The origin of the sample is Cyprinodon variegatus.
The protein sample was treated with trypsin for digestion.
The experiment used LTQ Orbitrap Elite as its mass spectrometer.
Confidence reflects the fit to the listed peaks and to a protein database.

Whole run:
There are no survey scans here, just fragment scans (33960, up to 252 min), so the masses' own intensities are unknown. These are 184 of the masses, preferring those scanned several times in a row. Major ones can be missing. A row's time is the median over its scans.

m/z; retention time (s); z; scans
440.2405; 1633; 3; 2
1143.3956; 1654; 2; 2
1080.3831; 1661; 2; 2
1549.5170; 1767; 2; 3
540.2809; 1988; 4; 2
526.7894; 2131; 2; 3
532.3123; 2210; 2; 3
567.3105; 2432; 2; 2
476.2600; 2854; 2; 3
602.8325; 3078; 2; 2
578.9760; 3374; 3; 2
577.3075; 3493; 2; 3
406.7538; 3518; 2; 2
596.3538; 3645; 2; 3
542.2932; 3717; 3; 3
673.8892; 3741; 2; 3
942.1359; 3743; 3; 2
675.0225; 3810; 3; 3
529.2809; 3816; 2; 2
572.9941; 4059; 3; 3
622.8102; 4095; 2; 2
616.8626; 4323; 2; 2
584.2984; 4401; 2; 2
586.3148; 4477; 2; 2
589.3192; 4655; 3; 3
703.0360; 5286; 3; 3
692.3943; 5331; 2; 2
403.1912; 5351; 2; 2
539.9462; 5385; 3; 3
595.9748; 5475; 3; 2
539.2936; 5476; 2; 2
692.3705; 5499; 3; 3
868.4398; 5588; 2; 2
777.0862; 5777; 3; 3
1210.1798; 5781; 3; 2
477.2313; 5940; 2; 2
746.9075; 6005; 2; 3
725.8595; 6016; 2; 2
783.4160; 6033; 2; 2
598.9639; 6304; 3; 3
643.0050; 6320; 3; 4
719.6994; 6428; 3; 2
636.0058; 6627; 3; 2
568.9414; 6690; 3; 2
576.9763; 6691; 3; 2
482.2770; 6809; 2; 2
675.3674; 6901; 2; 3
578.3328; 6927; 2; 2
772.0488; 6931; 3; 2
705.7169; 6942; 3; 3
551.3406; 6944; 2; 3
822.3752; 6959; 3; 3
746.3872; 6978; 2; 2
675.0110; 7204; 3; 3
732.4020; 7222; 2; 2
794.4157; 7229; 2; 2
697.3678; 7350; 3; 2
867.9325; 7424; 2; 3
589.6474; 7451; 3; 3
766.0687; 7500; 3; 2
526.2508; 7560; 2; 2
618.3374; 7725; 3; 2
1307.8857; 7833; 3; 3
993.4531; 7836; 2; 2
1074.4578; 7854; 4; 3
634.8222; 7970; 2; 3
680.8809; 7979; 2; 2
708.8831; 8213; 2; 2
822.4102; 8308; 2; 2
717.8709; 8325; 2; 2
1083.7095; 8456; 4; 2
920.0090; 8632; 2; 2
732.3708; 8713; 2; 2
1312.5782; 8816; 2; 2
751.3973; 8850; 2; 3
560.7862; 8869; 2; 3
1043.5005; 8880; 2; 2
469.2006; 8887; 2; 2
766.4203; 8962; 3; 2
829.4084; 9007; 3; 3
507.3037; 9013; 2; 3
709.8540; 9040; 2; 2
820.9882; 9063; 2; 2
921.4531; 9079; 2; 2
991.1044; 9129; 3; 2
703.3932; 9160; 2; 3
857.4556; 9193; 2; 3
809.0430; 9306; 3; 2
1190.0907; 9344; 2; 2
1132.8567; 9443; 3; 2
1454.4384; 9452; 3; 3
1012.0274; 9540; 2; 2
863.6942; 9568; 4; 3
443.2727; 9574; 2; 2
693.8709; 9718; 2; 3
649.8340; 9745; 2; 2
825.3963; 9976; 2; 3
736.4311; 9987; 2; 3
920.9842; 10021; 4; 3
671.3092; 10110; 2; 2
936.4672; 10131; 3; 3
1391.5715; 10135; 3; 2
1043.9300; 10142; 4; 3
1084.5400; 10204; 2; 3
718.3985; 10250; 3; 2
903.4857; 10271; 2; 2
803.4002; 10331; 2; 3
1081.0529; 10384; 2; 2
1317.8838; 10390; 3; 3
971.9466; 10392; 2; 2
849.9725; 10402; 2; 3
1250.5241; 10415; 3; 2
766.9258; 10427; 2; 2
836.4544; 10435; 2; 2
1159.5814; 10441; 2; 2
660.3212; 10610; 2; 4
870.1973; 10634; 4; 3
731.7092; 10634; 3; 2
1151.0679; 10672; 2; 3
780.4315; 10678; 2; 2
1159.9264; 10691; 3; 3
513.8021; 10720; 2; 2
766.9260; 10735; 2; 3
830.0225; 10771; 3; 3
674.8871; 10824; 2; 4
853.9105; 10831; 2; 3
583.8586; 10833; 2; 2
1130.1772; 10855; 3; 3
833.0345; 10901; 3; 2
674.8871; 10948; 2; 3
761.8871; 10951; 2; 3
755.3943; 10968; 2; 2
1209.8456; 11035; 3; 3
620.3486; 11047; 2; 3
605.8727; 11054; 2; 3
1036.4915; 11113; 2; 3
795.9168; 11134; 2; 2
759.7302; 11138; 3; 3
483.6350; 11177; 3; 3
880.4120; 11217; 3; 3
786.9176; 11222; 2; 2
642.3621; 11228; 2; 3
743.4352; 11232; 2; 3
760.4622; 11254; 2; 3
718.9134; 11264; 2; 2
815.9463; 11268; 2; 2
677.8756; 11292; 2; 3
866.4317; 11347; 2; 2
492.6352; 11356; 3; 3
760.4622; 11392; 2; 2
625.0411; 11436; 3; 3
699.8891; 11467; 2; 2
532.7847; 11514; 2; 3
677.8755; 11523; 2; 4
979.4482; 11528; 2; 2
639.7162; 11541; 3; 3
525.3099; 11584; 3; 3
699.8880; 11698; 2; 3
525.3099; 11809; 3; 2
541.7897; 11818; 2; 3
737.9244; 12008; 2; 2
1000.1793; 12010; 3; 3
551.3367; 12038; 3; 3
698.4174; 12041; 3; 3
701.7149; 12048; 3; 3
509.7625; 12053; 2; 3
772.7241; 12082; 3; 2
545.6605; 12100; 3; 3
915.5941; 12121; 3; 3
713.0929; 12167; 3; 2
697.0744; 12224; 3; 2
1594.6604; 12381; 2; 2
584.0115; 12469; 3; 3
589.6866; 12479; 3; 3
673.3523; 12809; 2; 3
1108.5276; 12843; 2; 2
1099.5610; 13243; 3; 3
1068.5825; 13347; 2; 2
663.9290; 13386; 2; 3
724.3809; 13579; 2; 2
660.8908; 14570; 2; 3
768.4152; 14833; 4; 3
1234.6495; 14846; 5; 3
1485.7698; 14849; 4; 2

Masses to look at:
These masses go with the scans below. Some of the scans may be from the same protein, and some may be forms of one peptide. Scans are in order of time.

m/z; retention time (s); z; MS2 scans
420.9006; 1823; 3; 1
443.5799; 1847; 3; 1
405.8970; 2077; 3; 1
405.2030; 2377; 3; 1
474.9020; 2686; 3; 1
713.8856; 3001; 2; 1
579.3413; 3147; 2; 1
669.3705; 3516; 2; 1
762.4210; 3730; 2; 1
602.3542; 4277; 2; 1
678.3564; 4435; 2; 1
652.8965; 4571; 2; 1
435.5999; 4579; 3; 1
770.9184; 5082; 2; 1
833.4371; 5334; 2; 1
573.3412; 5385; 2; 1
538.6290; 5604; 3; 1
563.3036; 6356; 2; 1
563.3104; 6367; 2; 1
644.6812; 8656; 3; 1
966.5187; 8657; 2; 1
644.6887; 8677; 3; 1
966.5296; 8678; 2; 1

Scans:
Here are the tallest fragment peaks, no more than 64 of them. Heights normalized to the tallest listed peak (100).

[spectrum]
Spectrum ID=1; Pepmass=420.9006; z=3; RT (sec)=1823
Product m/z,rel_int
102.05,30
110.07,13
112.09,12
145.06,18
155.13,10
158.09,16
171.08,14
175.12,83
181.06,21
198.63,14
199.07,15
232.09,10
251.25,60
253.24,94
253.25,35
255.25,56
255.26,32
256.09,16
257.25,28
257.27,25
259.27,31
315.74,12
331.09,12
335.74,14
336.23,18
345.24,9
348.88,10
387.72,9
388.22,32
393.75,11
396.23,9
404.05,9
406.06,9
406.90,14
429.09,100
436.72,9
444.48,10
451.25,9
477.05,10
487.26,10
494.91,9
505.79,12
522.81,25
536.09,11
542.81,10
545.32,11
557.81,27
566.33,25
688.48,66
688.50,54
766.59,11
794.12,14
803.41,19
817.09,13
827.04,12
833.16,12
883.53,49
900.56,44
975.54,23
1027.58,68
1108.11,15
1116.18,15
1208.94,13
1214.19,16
Identified fragments:
102.05  a1
112.09  immonium R-NH3
158.09  y1-NH3
175.12  y1
199.07  b2-H2O
232.09  SGS internal
256.09  b3-H2O
336.23  y3-NH3²⁺
348.88  y7³⁺
393.75  y4-NH3²⁺
522.81  y7²⁺
557.81  y8-NH3²⁺
566.33  y8²⁺
688.48  y3
883.53  y5-NH3
900.56  y5
1027.58  y7-NH3
First choice: [+42.0106]-SSGSPDK[+229.1629]RR (moderate, 75%)
Source protein: Transaldolase (A0A3Q2DC91), if the peptide is right

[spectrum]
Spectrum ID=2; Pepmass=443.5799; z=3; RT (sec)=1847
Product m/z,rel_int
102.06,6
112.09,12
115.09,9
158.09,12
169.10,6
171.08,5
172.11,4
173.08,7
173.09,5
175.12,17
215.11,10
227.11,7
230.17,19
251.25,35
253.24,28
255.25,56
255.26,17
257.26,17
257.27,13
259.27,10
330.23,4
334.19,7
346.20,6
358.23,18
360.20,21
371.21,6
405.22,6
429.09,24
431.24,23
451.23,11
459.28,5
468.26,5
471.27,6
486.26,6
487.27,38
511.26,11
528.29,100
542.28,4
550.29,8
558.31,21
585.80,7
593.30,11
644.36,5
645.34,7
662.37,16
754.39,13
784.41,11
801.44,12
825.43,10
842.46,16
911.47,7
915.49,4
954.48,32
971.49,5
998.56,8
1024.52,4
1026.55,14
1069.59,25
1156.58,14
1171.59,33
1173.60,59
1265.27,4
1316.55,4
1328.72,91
Identified fragments:
102.06  immonium E
112.09  immonium R-NH3
158.09  y1-NH3
175.12  y1
215.11  y2-NH3
230.17  cleaved tag
330.23  a1
334.19  y7-NH3²⁺
358.23  b1
360.20  y4
431.24  y5
459.28  a2
486.26  y10²⁺
487.27  b2
511.26  y6-NH3
528.29  y6
558.31  b3
645.34  b4
754.39  y8-NH3
784.41  b5-NH3
801.44  b5
825.43  y9-NH3
842.46  y9
954.48  y10-NH3
971.49  y10
998.56  a8
1026.55  b8
1328.72  prec
First choice: [+229.1629]-QEASRPAGAGR (very strong, 99%)
Source protein: Cullin family profile domain-containing protein (A0A3Q2CP21)

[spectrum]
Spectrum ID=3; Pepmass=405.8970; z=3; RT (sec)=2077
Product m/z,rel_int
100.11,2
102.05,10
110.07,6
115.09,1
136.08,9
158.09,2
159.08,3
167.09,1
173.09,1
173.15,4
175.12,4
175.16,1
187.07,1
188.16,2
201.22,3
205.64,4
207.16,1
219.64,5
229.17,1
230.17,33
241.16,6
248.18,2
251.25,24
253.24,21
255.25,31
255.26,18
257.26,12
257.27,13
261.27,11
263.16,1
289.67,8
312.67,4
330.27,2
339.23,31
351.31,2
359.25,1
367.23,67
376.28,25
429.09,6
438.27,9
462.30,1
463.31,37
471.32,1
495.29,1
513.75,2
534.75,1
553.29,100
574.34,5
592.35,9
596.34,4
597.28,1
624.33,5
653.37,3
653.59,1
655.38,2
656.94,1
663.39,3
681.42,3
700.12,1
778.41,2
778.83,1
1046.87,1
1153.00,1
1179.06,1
Identified fragments:
102.05  immonium E
110.07  immonium H
159.08  AD-CO internal
187.07  AD internal
219.64  b2²⁺
230.17  cleaved tag
312.67  b4²⁺
339.23  a1
359.25  y1-NH3
367.23  b1
376.28  y1
438.27  b2
463.31  y2
553.29  b3
574.34  y3-H2O
592.35  y3
596.34  a4
624.33  b4
663.39  y4
778.41  y5
First choice: [+229.1629]-HADAESK[+229.1629] (very strong, 99%)
Source protein: Hypoxia up-regulated protein 1 (A0A3Q2FCG5)

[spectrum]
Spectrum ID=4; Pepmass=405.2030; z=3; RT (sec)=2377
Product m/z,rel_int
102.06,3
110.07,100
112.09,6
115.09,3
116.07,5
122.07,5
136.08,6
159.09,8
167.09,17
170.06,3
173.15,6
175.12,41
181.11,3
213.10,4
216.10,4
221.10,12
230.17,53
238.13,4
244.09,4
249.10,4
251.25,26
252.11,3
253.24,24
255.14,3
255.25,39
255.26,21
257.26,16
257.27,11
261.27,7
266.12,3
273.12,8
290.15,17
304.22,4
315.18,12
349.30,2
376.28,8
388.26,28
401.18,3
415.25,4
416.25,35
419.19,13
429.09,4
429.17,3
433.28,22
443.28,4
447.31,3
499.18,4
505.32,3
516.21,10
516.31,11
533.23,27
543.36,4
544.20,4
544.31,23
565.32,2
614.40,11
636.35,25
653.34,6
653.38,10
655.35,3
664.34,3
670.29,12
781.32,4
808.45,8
Identified fragments:
102.06  immonium E
110.07  immonium H
112.09  immonium R-NH3
159.09  immonium W
175.12  y1
216.10  NE-CO internal
230.17  cleaved tag
238.13  QH-CO internal
244.09  NE internal
252.11  HN internal
266.12  QH internal
273.12  y2-NH3
290.15  y2
388.26  a1
401.18  y3-H2O
416.25  b1
419.19  y3
516.21  y4-NH3
516.31  a2
533.23  y4
544.31  b2
664.34  b3-NH3
670.29  y5
781.32  y6-NH3
First choice: [+229.1629]-WQHNEDR (very strong, 99%)
Source protein: Transaldolase (A0A3Q2DC91)

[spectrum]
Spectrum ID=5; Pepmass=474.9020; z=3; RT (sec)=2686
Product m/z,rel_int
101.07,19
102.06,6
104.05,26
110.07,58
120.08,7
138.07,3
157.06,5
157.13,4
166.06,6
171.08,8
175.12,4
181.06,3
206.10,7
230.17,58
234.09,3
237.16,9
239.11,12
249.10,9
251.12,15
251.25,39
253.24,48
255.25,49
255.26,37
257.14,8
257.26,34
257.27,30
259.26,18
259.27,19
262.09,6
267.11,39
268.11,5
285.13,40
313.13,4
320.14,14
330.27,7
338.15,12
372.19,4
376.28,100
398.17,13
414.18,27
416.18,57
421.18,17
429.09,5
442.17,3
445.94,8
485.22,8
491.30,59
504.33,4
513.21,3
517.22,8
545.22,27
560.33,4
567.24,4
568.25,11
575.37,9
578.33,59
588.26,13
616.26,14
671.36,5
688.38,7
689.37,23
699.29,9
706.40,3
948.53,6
Identified fragments:
101.07  immonium Q
102.06  immonium E
104.05  immonium M
110.07  immonium H
120.08  immonium F
230.17  cleaved tag
239.11  HE-CO internal
249.10  HE-H2O internal
251.12  a2
257.14  FH-CO internal
267.11  HE internal
285.13  FH internal
320.14  HEA-H2O internal
338.15  HEA internal
376.28  y1
398.17  b3-H2O
414.18  b7-H2O²⁺
416.18  b3
485.22  FHEA internal
491.30  y2
517.22  a4
545.22  b4
560.33  y3-H2O
578.33  y3
588.26  a5
616.26  b5
688.38  y4-H2O
689.37  y4-NH3
699.29  b6-H2O
706.40  y4
First choice: MFHEATQSDK[+229.1629] (very strong, 99%)
Source protein: C-1-tetrahydrofolate synthase, cytoplasmic (A0A3Q2CY29)

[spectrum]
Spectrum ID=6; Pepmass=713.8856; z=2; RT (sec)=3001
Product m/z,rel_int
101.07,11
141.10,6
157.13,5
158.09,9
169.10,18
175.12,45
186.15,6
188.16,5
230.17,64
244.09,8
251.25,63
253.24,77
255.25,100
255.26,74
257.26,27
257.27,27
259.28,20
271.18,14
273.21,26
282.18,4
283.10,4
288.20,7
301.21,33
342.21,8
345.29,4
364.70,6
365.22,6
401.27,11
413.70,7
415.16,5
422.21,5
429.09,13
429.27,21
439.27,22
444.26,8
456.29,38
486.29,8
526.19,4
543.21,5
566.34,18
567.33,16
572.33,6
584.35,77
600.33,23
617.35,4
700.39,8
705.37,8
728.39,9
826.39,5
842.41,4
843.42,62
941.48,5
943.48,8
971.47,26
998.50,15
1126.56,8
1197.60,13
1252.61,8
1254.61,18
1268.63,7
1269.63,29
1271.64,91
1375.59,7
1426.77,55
Identified fragments:
101.07  immonium Q
158.09  y1-NH3
175.12  y1
230.17  cleaved tag
271.18  y2-NH3
273.21  a1
282.18  PAI internal
288.20  y2
301.21  b1
342.21  y3-NH3
401.27  a2
415.16  GNQD internal
429.27  b2
439.27  y4-NH3
456.29  y4
486.29  b3
567.33  y5-NH3
572.33  a4
584.35  y5
600.33  b4
700.39  a5
705.37  prec-NH3²⁺
728.39  b5
826.39  b6-NH3
843.42  b6
941.48  y8
943.48  a7
971.47  b7
998.50  y9
1126.56  y10
1426.77  prec
First choice: [+229.1629]-AQGNQDQPAIR (very strong, 99%)
Source protein: Bile salt export pump (A0A3Q2CPU0)

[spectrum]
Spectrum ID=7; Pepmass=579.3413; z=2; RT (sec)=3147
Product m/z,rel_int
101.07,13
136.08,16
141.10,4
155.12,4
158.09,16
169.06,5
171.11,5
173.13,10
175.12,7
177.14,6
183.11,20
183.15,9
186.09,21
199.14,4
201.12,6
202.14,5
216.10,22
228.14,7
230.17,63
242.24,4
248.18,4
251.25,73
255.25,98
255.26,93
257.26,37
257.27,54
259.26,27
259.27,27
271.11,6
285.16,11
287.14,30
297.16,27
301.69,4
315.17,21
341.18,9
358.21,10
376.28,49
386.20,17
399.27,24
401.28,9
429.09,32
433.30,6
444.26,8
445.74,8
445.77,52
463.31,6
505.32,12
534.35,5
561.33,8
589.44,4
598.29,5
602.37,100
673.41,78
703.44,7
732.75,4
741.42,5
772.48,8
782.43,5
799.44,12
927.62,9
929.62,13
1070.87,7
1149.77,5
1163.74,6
Identified fragments:
173.13  a2
183.11  b2-H2O
201.12  b2
230.17  cleaved tag
285.16  NAV internal
287.14  TNA internal
297.16  b3-H2O
315.17  b3
358.21  a4
376.28  y1
386.20  b4
505.32  y2
602.37  y3
673.41  y4
772.48  y5
First choice: VTNAVAPEK[+229.1629] (very strong, 99%)
Source protein: C-1-tetrahydrofolate synthase, cytoplasmic (A0A3Q2CY29)

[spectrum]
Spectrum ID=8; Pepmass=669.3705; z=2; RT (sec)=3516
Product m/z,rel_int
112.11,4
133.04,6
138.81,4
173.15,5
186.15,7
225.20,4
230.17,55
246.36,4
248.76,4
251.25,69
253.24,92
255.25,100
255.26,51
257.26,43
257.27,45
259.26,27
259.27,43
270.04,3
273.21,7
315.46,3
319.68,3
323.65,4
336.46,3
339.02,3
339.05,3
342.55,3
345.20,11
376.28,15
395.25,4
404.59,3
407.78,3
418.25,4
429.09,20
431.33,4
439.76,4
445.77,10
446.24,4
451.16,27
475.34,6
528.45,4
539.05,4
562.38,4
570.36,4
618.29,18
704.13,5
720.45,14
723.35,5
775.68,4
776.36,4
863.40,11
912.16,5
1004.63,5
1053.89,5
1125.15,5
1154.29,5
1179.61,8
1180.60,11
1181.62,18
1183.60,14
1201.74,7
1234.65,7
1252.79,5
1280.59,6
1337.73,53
Identified fragments:
230.17  cleaved tag
345.20  b1
376.28  y1
418.25  a2
446.24  b2
475.34  y2
562.38  y3
618.29  b4
720.45  y5
776.36  b6
863.40  b7
1337.73  prec
First choice: [+229.1629]-DTGDGTSVK[+229.1629] (strong, 90%)
Source protein: U4/U6 small nuclear ribonucleoprotein Prp3 (A0A3Q2DYC9)

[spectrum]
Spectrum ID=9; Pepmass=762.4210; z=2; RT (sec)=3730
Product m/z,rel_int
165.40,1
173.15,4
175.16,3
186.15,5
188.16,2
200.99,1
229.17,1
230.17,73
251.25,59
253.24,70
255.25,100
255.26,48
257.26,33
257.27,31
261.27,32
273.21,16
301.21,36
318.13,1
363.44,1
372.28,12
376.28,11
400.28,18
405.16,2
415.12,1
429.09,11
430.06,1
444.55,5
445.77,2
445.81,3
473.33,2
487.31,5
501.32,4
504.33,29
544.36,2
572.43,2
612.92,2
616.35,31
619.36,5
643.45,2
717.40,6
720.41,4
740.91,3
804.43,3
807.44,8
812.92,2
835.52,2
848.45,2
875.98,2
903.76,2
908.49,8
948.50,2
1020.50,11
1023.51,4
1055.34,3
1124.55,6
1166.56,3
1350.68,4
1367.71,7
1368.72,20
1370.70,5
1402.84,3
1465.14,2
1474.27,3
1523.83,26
Identified fragments:
230.17  cleaved tag
273.21  a1
301.21  b1
318.13  TDT internal
372.28  a2
376.28  y1
400.28  b2
405.16  TDTS internal
473.33  a3
487.31  y2-NH3
501.32  b3
504.33  y2
616.35  b4
619.36  y3
717.40  b5
720.41  y4
804.43  b6
807.44  y5
908.49  y6
1020.50  b8
1023.51  y7
1124.55  y8
1523.83  prec
First choice: [+229.1629]-AVTDTSTDQK[+229.1629] (very strong, 99%)
Source protein: Chromosome 18 open reading frame 32 (A0A3Q2FZS3)

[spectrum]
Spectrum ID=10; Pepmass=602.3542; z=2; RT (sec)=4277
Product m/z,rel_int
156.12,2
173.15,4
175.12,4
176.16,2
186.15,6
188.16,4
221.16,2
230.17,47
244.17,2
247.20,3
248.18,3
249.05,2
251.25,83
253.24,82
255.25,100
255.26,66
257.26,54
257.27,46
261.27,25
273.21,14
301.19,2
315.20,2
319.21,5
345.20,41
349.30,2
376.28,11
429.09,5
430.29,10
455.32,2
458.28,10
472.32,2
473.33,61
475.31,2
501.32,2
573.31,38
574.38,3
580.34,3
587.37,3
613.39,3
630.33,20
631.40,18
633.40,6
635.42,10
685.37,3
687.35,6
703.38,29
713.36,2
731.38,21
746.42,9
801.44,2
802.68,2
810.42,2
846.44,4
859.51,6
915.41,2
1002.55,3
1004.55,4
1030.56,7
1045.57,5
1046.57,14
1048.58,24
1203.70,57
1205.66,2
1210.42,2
Identified fragments:
230.17  cleaved tag
345.20  b1
376.28  y1
430.29  a2
455.32  y2-H2O
458.28  b2
473.33  y2
573.31  b3
574.38  y3
613.39  y4-H2O
630.33  b4
631.40  y4
703.38  a5
713.36  b5-H2O
731.38  b5
746.42  y5
810.42  b6-H2O
859.51  y6
1203.70  prec
First choice: [+229.1629]-DIDGTPK[+229.1629] (very strong, 99%)
Source protein: Hypoxia up-regulated protein 1 (A0A3Q2FCG5)

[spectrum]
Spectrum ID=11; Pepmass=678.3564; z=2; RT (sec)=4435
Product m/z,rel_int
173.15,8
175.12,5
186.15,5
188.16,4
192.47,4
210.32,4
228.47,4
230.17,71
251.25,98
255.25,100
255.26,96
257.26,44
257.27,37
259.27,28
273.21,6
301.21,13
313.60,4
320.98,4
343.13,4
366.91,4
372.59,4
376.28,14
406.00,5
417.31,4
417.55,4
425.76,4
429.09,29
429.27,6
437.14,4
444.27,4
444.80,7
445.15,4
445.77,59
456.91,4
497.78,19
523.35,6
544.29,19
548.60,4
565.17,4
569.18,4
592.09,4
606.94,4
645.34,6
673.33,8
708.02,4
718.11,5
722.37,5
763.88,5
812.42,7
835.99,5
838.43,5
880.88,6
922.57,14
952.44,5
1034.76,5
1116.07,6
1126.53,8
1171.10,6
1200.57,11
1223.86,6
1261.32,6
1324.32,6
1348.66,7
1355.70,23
Identified fragments:
230.17  cleaved tag
273.21  a1
301.21  b1
376.28  y1
429.27  b2
523.35  y2
544.29  b3
645.34  a4
673.33  b4
812.42  y4
1355.70  prec
First choice: [+229.1629]-AQDEC[+57.0215]FK[+229.1629] (moderate, 70%)
Source protein: Large ribosomal subunit protein uL11 (A0A3Q2G165), if the peptide is right

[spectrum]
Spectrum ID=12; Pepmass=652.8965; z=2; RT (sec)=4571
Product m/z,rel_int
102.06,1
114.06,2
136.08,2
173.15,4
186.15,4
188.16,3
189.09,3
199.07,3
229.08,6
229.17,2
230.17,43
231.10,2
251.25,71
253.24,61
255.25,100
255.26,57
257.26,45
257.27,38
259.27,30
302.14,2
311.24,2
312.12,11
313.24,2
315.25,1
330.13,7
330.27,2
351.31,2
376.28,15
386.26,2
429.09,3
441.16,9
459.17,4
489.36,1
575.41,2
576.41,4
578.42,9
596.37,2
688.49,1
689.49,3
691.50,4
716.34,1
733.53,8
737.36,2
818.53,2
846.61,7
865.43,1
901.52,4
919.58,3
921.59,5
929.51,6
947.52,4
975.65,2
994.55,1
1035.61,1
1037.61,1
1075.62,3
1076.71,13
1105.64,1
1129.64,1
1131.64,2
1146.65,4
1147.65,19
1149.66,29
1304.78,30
Identified fragments:
102.06  immonium E
114.06  b1
229.08  b2
230.17  cleaved tag
302.14  a3
312.12  b3-H2O
330.13  b3
376.28  y1
441.16  b4-H2O
459.17  b4
596.37  y6²⁺
733.53  y2
846.61  y3
901.52  a6
929.51  b6
975.65  y4
1076.71  y5
1304.78  prec
First choice: [+42.0106]-ADTEIK[+229.1629]K[+229.1629] (strong, 90%)
Source protein: 40S ribosomal protein S15 (A0A3Q2EC56)

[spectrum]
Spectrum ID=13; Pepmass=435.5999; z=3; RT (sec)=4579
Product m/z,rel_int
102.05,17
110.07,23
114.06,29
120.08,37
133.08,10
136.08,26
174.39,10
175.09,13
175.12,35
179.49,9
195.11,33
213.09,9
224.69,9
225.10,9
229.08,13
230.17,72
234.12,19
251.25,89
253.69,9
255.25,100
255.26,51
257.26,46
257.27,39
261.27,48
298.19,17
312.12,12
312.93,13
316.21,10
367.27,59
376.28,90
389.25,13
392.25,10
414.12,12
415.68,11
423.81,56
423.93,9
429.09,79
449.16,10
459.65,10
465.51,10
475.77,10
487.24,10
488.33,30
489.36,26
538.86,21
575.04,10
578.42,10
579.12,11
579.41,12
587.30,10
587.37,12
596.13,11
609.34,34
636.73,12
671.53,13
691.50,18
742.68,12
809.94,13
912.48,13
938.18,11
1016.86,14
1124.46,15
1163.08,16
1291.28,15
The same neutral mass as scan 12, in a different charge state and at about the same time. Shared peaks include that scan's b1, b2 and y1.
Identified fragments:
102.05  immonium E
114.06  b1
229.08  b2
230.17  cleaved tag
312.12  b3-H2O
367.27  y2²⁺
376.28  y1
423.81  y3²⁺
488.33  y4²⁺
538.86  y5²⁺
587.37  y6-H2O²⁺
First choice: [+42.0106]-ADTEIK[+229.1629]K[+229.1629] (very strong, 99%)
Source protein: 40S ribosomal protein S15 (A0A3Q2EC56)

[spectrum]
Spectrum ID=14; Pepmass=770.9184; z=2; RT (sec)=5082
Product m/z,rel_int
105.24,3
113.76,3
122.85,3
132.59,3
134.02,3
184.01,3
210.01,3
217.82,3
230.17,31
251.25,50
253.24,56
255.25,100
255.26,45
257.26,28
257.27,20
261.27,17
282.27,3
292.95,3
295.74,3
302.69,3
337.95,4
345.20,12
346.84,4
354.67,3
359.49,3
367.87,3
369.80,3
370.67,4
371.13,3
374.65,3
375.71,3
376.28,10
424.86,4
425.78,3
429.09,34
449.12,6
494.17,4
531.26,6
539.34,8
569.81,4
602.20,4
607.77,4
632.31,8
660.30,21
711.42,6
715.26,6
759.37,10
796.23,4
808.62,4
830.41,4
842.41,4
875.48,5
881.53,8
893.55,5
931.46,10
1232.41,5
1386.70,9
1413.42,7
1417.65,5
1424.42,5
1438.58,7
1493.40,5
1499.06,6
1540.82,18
Identified fragments:
230.17  cleaved tag
345.20  b1
376.28  y1
531.26  b3
539.34  y2
632.31  a4
660.30  b4
711.42  y4
759.37  b5
830.41  b6
881.53  y6
931.46  b7
1540.82  prec
First choice: [+229.1629]-DGEEVATAYK[+229.1629] (strong, 90%)
Source protein: Arylsulfatase B (A0A3Q2CYZ2)

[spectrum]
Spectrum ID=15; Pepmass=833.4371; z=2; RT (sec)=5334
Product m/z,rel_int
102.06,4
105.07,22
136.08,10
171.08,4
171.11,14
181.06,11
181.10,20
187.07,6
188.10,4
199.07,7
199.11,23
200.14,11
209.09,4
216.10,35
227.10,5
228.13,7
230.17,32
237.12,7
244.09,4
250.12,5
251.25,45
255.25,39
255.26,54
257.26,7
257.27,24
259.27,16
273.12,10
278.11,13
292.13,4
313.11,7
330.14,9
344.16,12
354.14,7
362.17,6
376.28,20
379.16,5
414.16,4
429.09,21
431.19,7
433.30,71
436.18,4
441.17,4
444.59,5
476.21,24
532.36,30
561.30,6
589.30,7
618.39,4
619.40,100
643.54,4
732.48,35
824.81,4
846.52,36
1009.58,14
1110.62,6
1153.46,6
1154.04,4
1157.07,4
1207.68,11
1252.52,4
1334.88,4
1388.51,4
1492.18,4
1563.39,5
Identified fragments:
102.06  immonium E
136.08  immonium Y
171.11  PT-CO internal
181.10  PT-H2O internal
187.07  GE internal
188.10  a2
199.07  b2-NH3
199.11  PT internal
200.14  NI-CO internal
209.09  EP-H2O internal
216.10  b2
227.10  EP internal
228.13  NI internal
230.17  cleaved tag
244.09  GGE internal
250.12  YN-CO internal
273.12  b3
278.11  YN internal
313.11  b4-NH3
330.14  b4
344.16  PTY-H2O internal
362.17  PTY internal
376.28  y1
379.16  TYN internal
433.30  y2
441.17  b5-H2O
476.21  PTYN internal
532.36  y3
589.30  PTYNI internal
619.40  y4
732.48  y5
846.52  y6
1009.58  y7
1207.68  y9
First choice: SQGGEPTYNISVGK[+229.1629] (very strong, 99%)
Source protein: Profilin (A0A3Q2DDB5)

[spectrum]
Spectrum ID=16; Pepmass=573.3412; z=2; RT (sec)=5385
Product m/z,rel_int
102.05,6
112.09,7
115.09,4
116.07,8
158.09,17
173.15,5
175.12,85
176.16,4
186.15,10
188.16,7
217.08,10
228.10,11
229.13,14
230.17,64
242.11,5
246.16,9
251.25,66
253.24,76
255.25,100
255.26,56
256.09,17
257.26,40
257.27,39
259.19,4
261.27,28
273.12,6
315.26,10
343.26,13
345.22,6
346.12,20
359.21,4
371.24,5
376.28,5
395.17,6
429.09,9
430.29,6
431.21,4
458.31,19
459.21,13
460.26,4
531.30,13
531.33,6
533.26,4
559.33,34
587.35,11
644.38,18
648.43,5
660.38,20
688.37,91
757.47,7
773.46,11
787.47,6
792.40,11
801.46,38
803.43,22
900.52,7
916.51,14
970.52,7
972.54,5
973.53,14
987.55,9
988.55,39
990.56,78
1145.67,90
Identified fragments:
102.05  immonium E
112.09  immonium R-NH3
158.09  y1-NH3
175.12  y1
229.13  y2-NH3
230.17  cleaved tag
246.16  y2
315.26  a1
343.26  b1
345.22  y3
346.12  SEE internal
430.29  b2
458.31  y4
459.21  SEEI internal
531.33  a3
559.33  b3
587.35  y5
660.38  a4
688.37  b4
773.46  a5
801.46  b5
803.43  y7
900.52  b6
1145.67  prec
First choice: [+229.1629]-LSEEIVAR (very strong, 99%)
Source protein: Small membrane A-kinase anchor protein (A0A3Q2G771)

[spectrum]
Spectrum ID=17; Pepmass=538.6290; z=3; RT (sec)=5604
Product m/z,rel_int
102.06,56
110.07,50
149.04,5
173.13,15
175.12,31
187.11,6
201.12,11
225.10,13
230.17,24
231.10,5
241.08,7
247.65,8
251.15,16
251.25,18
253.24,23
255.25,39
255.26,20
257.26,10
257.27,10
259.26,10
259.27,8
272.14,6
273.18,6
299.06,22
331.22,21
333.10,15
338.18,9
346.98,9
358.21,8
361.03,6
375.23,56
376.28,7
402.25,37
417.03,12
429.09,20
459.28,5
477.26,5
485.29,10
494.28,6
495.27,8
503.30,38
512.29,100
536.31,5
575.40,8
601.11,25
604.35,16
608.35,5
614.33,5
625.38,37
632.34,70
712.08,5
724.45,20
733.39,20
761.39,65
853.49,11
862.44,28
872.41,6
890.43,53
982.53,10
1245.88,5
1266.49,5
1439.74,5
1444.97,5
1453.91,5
Identified fragments:
102.06  immonium E
110.07  immonium H
173.13  SI-CO internal
175.12  y1
201.12  SI internal
225.10  HS internal
230.17  cleaved tag
231.10  TE internal
247.65  y4-H2O²⁺
251.15  LH internal
331.22  b1
338.18  LHS internal
358.21  y3-NH3
375.23  y3
402.25  b2
485.29  b3-H2O
494.28  y4-H2O
495.27  y4-NH3
503.30  b3
512.29  y4
604.35  a4
608.35  y5-NH3
614.33  b4-H2O
625.38  y5
632.34  b4
724.45  y6
733.39  a5
761.39  b5
853.49  y7
862.44  a6
872.41  b6-H2O
890.43  b6
982.53  y8
First choice: [+229.1629]-TATEEEVLHSIR (very strong, 99%)
Source protein: C-1-tetrahydrofolate synthase, cytoplasmic (A0A3Q2CY29)

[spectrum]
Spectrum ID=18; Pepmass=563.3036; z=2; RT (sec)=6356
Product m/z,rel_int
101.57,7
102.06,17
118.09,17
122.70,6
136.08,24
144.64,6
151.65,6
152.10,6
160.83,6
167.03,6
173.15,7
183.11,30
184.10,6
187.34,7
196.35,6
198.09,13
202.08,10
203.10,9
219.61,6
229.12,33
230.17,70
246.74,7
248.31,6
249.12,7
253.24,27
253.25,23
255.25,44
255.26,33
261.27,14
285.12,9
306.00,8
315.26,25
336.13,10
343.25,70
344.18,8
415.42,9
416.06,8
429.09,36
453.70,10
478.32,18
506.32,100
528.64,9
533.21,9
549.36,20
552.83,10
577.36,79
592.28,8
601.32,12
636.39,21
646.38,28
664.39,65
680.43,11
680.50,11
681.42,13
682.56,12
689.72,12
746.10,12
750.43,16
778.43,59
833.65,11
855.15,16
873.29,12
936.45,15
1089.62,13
Identified fragments:
102.06  immonium E
118.09  y1
136.08  immonium Y
202.08  SN internal
229.12  y2-H2O
230.17  cleaved tag
315.26  a1
343.25  b1
478.32  a2
506.32  b2
549.36  a3
577.36  b3
636.39  a4
646.38  b4-H2O
664.39  b4
750.43  a5
778.43  b5
First choice: [+229.1629]-LYASNTEV (very strong, 99%)
Source protein: UBC core domain-containing protein (A0A3Q2CA52)

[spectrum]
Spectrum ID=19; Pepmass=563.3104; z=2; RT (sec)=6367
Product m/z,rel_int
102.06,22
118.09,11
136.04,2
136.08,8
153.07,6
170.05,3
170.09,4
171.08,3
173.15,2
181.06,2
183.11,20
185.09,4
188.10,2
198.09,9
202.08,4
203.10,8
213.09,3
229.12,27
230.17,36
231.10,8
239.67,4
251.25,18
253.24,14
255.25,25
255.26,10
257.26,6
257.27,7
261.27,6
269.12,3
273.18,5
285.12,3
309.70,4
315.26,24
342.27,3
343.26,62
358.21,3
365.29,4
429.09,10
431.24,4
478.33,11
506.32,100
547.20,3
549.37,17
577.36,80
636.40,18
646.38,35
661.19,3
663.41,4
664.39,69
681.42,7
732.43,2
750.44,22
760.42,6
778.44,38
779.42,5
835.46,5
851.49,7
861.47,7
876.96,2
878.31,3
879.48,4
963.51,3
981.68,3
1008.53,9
Same precursor as scan 18 and at about the same time. Recurring here: that scan's b1, b2, b3, b4, b5 and y1.
Identified fragments:
102.06  immonium E
118.09  y1
136.08  immonium Y
202.08  SN internal
203.10  TE-CO internal
213.09  TE-H2O internal
229.12  y2-H2O
230.17  cleaved tag
231.10  TE internal
315.26  a1
343.26  b1
478.33  a2
506.32  b2
549.37  a3
577.36  b3
636.40  a4
646.38  b4-H2O
664.39  b4
750.44  a5
760.42  b5-H2O
778.44  b5
861.47  b6-H2O
879.48  b6
1008.53  b7
First choice: [+229.1629]-LYASNTEV (strong, 90%)
Source protein: UBC core domain-containing protein (A0A3Q2CA52)

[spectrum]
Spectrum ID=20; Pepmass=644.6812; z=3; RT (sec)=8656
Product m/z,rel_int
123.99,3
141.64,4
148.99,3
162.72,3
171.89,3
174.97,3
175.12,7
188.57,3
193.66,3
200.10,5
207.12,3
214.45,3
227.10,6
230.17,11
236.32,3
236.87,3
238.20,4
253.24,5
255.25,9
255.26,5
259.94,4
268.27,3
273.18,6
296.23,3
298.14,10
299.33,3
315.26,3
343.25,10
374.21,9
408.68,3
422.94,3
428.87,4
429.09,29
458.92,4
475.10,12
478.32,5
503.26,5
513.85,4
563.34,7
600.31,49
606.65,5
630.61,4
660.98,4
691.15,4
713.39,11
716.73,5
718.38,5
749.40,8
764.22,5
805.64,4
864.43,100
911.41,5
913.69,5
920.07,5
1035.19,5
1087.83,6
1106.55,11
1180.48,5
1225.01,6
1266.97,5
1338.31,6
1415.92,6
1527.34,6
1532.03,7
Identified fragments:
175.12  y1
200.10  AQ internal
227.10  PE internal
230.17  cleaved tag
298.14  PEA internal
315.26  a1
343.25  b1
374.21  y3
478.32  a2
503.26  y4
563.34  b3
600.31  y5
713.39  y6
749.40  b5
864.43  b6
1106.55  b8
First choice: [+229.1629]-IYGADDIELLPEAQR (very strong, 99%)
Source protein: C-1-tetrahydrofolate synthase, cytoplasmic (A0A3Q2CY29)

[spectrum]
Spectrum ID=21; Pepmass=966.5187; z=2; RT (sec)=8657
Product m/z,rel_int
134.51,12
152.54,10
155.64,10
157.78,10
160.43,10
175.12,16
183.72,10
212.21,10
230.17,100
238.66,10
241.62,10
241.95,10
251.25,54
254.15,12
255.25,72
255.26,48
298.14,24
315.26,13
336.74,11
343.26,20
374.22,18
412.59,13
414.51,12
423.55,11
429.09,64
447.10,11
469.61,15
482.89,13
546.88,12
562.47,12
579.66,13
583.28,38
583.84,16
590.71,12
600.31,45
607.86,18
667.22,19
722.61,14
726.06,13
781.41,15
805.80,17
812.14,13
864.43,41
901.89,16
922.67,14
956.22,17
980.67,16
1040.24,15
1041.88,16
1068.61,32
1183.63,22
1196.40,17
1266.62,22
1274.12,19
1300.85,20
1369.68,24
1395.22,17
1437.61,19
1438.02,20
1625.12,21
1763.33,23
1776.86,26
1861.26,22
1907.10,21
The same neutral mass as scan 20, in a different charge state and at about the same time. Recurring here: scan 20's b1, b6, y1, y3 and y5.
Identified fragments:
175.12  y1
230.17  cleaved tag
298.14  PEA internal
315.26  a1
343.26  b1
374.22  y3
583.28  y5-NH3
600.31  y5
864.43  b6
1068.61  y9
1183.63  y10
1369.68  y12
First choice: [+229.1629]-IYGADDIELLPEAQR (very strong, 99%)
Source protein: C-1-tetrahydrofolate synthase, cytoplasmic (A0A3Q2CY29)

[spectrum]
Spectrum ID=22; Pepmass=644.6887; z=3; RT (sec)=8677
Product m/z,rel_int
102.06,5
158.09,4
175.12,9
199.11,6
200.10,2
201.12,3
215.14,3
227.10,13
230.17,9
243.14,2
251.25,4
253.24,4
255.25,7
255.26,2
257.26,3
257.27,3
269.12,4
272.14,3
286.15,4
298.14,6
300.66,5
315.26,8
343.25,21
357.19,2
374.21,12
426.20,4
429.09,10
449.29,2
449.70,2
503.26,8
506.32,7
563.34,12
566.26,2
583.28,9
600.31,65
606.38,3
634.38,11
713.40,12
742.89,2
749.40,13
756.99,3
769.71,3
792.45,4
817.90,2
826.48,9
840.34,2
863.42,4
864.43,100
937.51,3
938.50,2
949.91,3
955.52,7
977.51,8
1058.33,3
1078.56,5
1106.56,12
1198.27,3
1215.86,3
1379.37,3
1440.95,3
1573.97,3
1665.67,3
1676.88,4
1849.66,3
The same neutral mass as scan 21, in a different charge state and at about the same time. The peaks in common include scan 21's b1, b6, y1, y3 and y5.
Identified fragments:
102.06  immonium E
158.09  y1-NH3
175.12  y1
199.11  PE-CO internal
200.10  AQ internal
215.14  IE-CO internal
227.10  PE internal
230.17  cleaved tag
243.14  IE internal
286.15  y2-NH3
298.14  PEA internal
300.66  y5²⁺
315.26  a1
343.25  b1
357.19  y3-NH3
374.21  y3
426.20  PEAQ internal
503.26  y4
506.32  b2
563.34  b3
583.28  y5-NH3
600.31  y5
606.38  a4
634.38  b4
713.40  y6
749.40  b5
826.48  y7
864.43  b6
937.51  y8-H2O
938.50  y8-NH3
955.52  y8
977.51  b7
1078.56  a8
1106.56  b8
First choice: [+229.1629]-IYGADDIELLPEAQR (strong, 90%)
Source protein: C-1-tetrahydrofolate synthase, cytoplasmic (A0A3Q2CY29)

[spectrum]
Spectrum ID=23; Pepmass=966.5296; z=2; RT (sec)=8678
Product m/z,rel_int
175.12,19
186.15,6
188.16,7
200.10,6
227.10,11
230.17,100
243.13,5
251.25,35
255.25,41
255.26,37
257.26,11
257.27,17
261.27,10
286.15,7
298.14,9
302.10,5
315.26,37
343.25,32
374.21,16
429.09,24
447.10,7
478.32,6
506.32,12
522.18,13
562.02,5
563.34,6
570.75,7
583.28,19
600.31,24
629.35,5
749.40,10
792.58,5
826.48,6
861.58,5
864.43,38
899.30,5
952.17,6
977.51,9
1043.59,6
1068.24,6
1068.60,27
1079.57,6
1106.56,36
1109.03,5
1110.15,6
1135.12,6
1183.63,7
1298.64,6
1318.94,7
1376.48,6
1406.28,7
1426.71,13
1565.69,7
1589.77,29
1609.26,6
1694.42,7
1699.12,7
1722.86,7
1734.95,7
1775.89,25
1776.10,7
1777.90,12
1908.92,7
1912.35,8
The same neutral mass as scan 22, in a different charge state and at about the same time. The peaks in common include scan 22's b5, b6, b7, b8, y1, y3, y5 and y7.
Identified fragments:
175.12  y1
200.10  AQ internal
227.10  PE internal
230.17  cleaved tag
243.13  IE internal
286.15  y2-NH3
298.14  PEA internal
302.10  ADD internal
315.26  a1
343.25  b1
374.21  y3
478.32  a2
506.32  b2
563.34  b3
583.28  y5-NH3
600.31  y5
749.40  b5
826.48  y7
864.43  b6
977.51  b7
1068.60  y9
1106.56  b8
1183.63  y10
1426.71  y13
1589.77  y14
First choice: [+229.1629]-IYGADDIELLPEAQR (strong, 90%)
Source protein: C-1-tetrahydrofolate synthase, cytoplasmic (A0A3Q2CY29)

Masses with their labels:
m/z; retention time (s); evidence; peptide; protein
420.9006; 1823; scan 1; [+42.0106]-SSGSPDK[+229.1629]RR (uncertain); Transaldolase (A0A3Q2DC91), if the peptide is right
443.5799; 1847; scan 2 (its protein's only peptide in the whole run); [+229.1629]-QEASRPAGAGR; Cullin family profile domain-containing protein (A0A3Q2CP21) (rests on one peptide)
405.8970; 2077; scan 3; [+229.1629]-HADAESK[+229.1629]; Hypoxia up-regulated protein 1 (A0A3Q2FCG5)
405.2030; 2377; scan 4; [+229.1629]-WQHNEDR; Transaldolase (A0A3Q2DC91)
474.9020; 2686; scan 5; MFHEATQSDK[+229.1629]; C-1-tetrahydrofolate synthase, cytoplasmic (A0A3Q2CY29)
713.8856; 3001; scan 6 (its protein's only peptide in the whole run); [+229.1629]-AQGNQDQPAIR; Bile salt export pump (A0A3Q2CPU0) (rests on one peptide)
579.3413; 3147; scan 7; VTNAVAPEK[+229.1629]; C-1-tetrahydrofolate synthase, cytoplasmic (A0A3Q2CY29)
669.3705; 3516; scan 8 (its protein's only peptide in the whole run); [+229.1629]-DTGDGTSVK[+229.1629]; U4/U6 small nuclear ribonucleoprotein Prp3 (A0A3Q2DYC9) (rests on one peptide)
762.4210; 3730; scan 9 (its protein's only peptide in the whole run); [+229.1629]-AVTDTSTDQK[+229.1629]; Chromosome 18 open reading frame 32 (A0A3Q2FZS3) (rests on one peptide)
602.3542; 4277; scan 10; [+229.1629]-DIDGTPK[+229.1629]; Hypoxia up-regulated protein 1 (A0A3Q2FCG5)
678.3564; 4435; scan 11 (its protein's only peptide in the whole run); [+229.1629]-AQDEC[+57.0215]FK[+229.1629] (uncertain); Large ribosomal subunit protein uL11 (A0A3Q2G165), if the peptide is right (rests on one peptide)
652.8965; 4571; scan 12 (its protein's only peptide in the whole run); [+42.0106]-ADTEIK[+229.1629]K[+229.1629]; 40S ribosomal protein S15 (A0A3Q2EC56) (rests on one peptide)
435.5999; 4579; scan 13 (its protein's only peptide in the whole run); [+42.0106]-ADTEIK[+229.1629]K[+229.1629]; 40S ribosomal protein S15 (A0A3Q2EC56) (rests on one peptide)
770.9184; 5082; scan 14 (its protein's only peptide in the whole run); [+229.1629]-DGEEVATAYK[+229.1629]; Arylsulfatase B (A0A3Q2CYZ2) (rests on one peptide)
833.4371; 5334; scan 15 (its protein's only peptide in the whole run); SQGGEPTYNISVGK[+229.1629]; Profilin (A0A3Q2DDB5) (rests on one peptide)
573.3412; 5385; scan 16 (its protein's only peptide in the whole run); [+229.1629]-LSEEIVAR; Small membrane A-kinase anchor protein (A0A3Q2G771) (rests on one peptide)
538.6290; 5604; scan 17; [+229.1629]-TATEEEVLHSIR; C-1-tetrahydrofolate synthase, cytoplasmic (A0A3Q2CY29)
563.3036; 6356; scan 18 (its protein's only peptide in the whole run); [+229.1629]-LYASNTEV; UBC core domain-containing protein (A0A3Q2CA52) (rests on one peptide)
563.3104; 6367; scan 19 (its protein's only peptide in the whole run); [+229.1629]-LYASNTEV; UBC core domain-containing protein (A0A3Q2CA52) (rests on one peptide)
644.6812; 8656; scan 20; [+229.1629]-IYGADDIELLPEAQR; C-1-tetrahydrofolate synthase, cytoplasmic (A0A3Q2CY29)
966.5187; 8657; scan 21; [+229.1629]-IYGADDIELLPEAQR; C-1-tetrahydrofolate synthase, cytoplasmic (A0A3Q2CY29)
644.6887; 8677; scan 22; [+229.1629]-IYGADDIELLPEAQR; C-1-tetrahydrofolate synthase, cytoplasmic (A0A3Q2CY29)
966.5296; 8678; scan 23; [+229.1629]-IYGADDIELLPEAQR; C-1-tetrahydrofolate synthase, cytoplasmic (A0A3Q2CY29)

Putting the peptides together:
- Scans 3 and 10: 2 peptides of Hypoxia up-regulated protein 1 (A0A3Q2FCG5). These scans cover residues 218-224 and 508-514 of its 952 residues.
- Scans 5, 7, 17, 20, 21, 22 and 23: 4 peptides of C-1-tetrahydrofolate synthase, cytoplasmic (A0A3Q2CY29). These scans cover residues 74-85, 113-121, 463-472 and 832-846 of its 934 residues.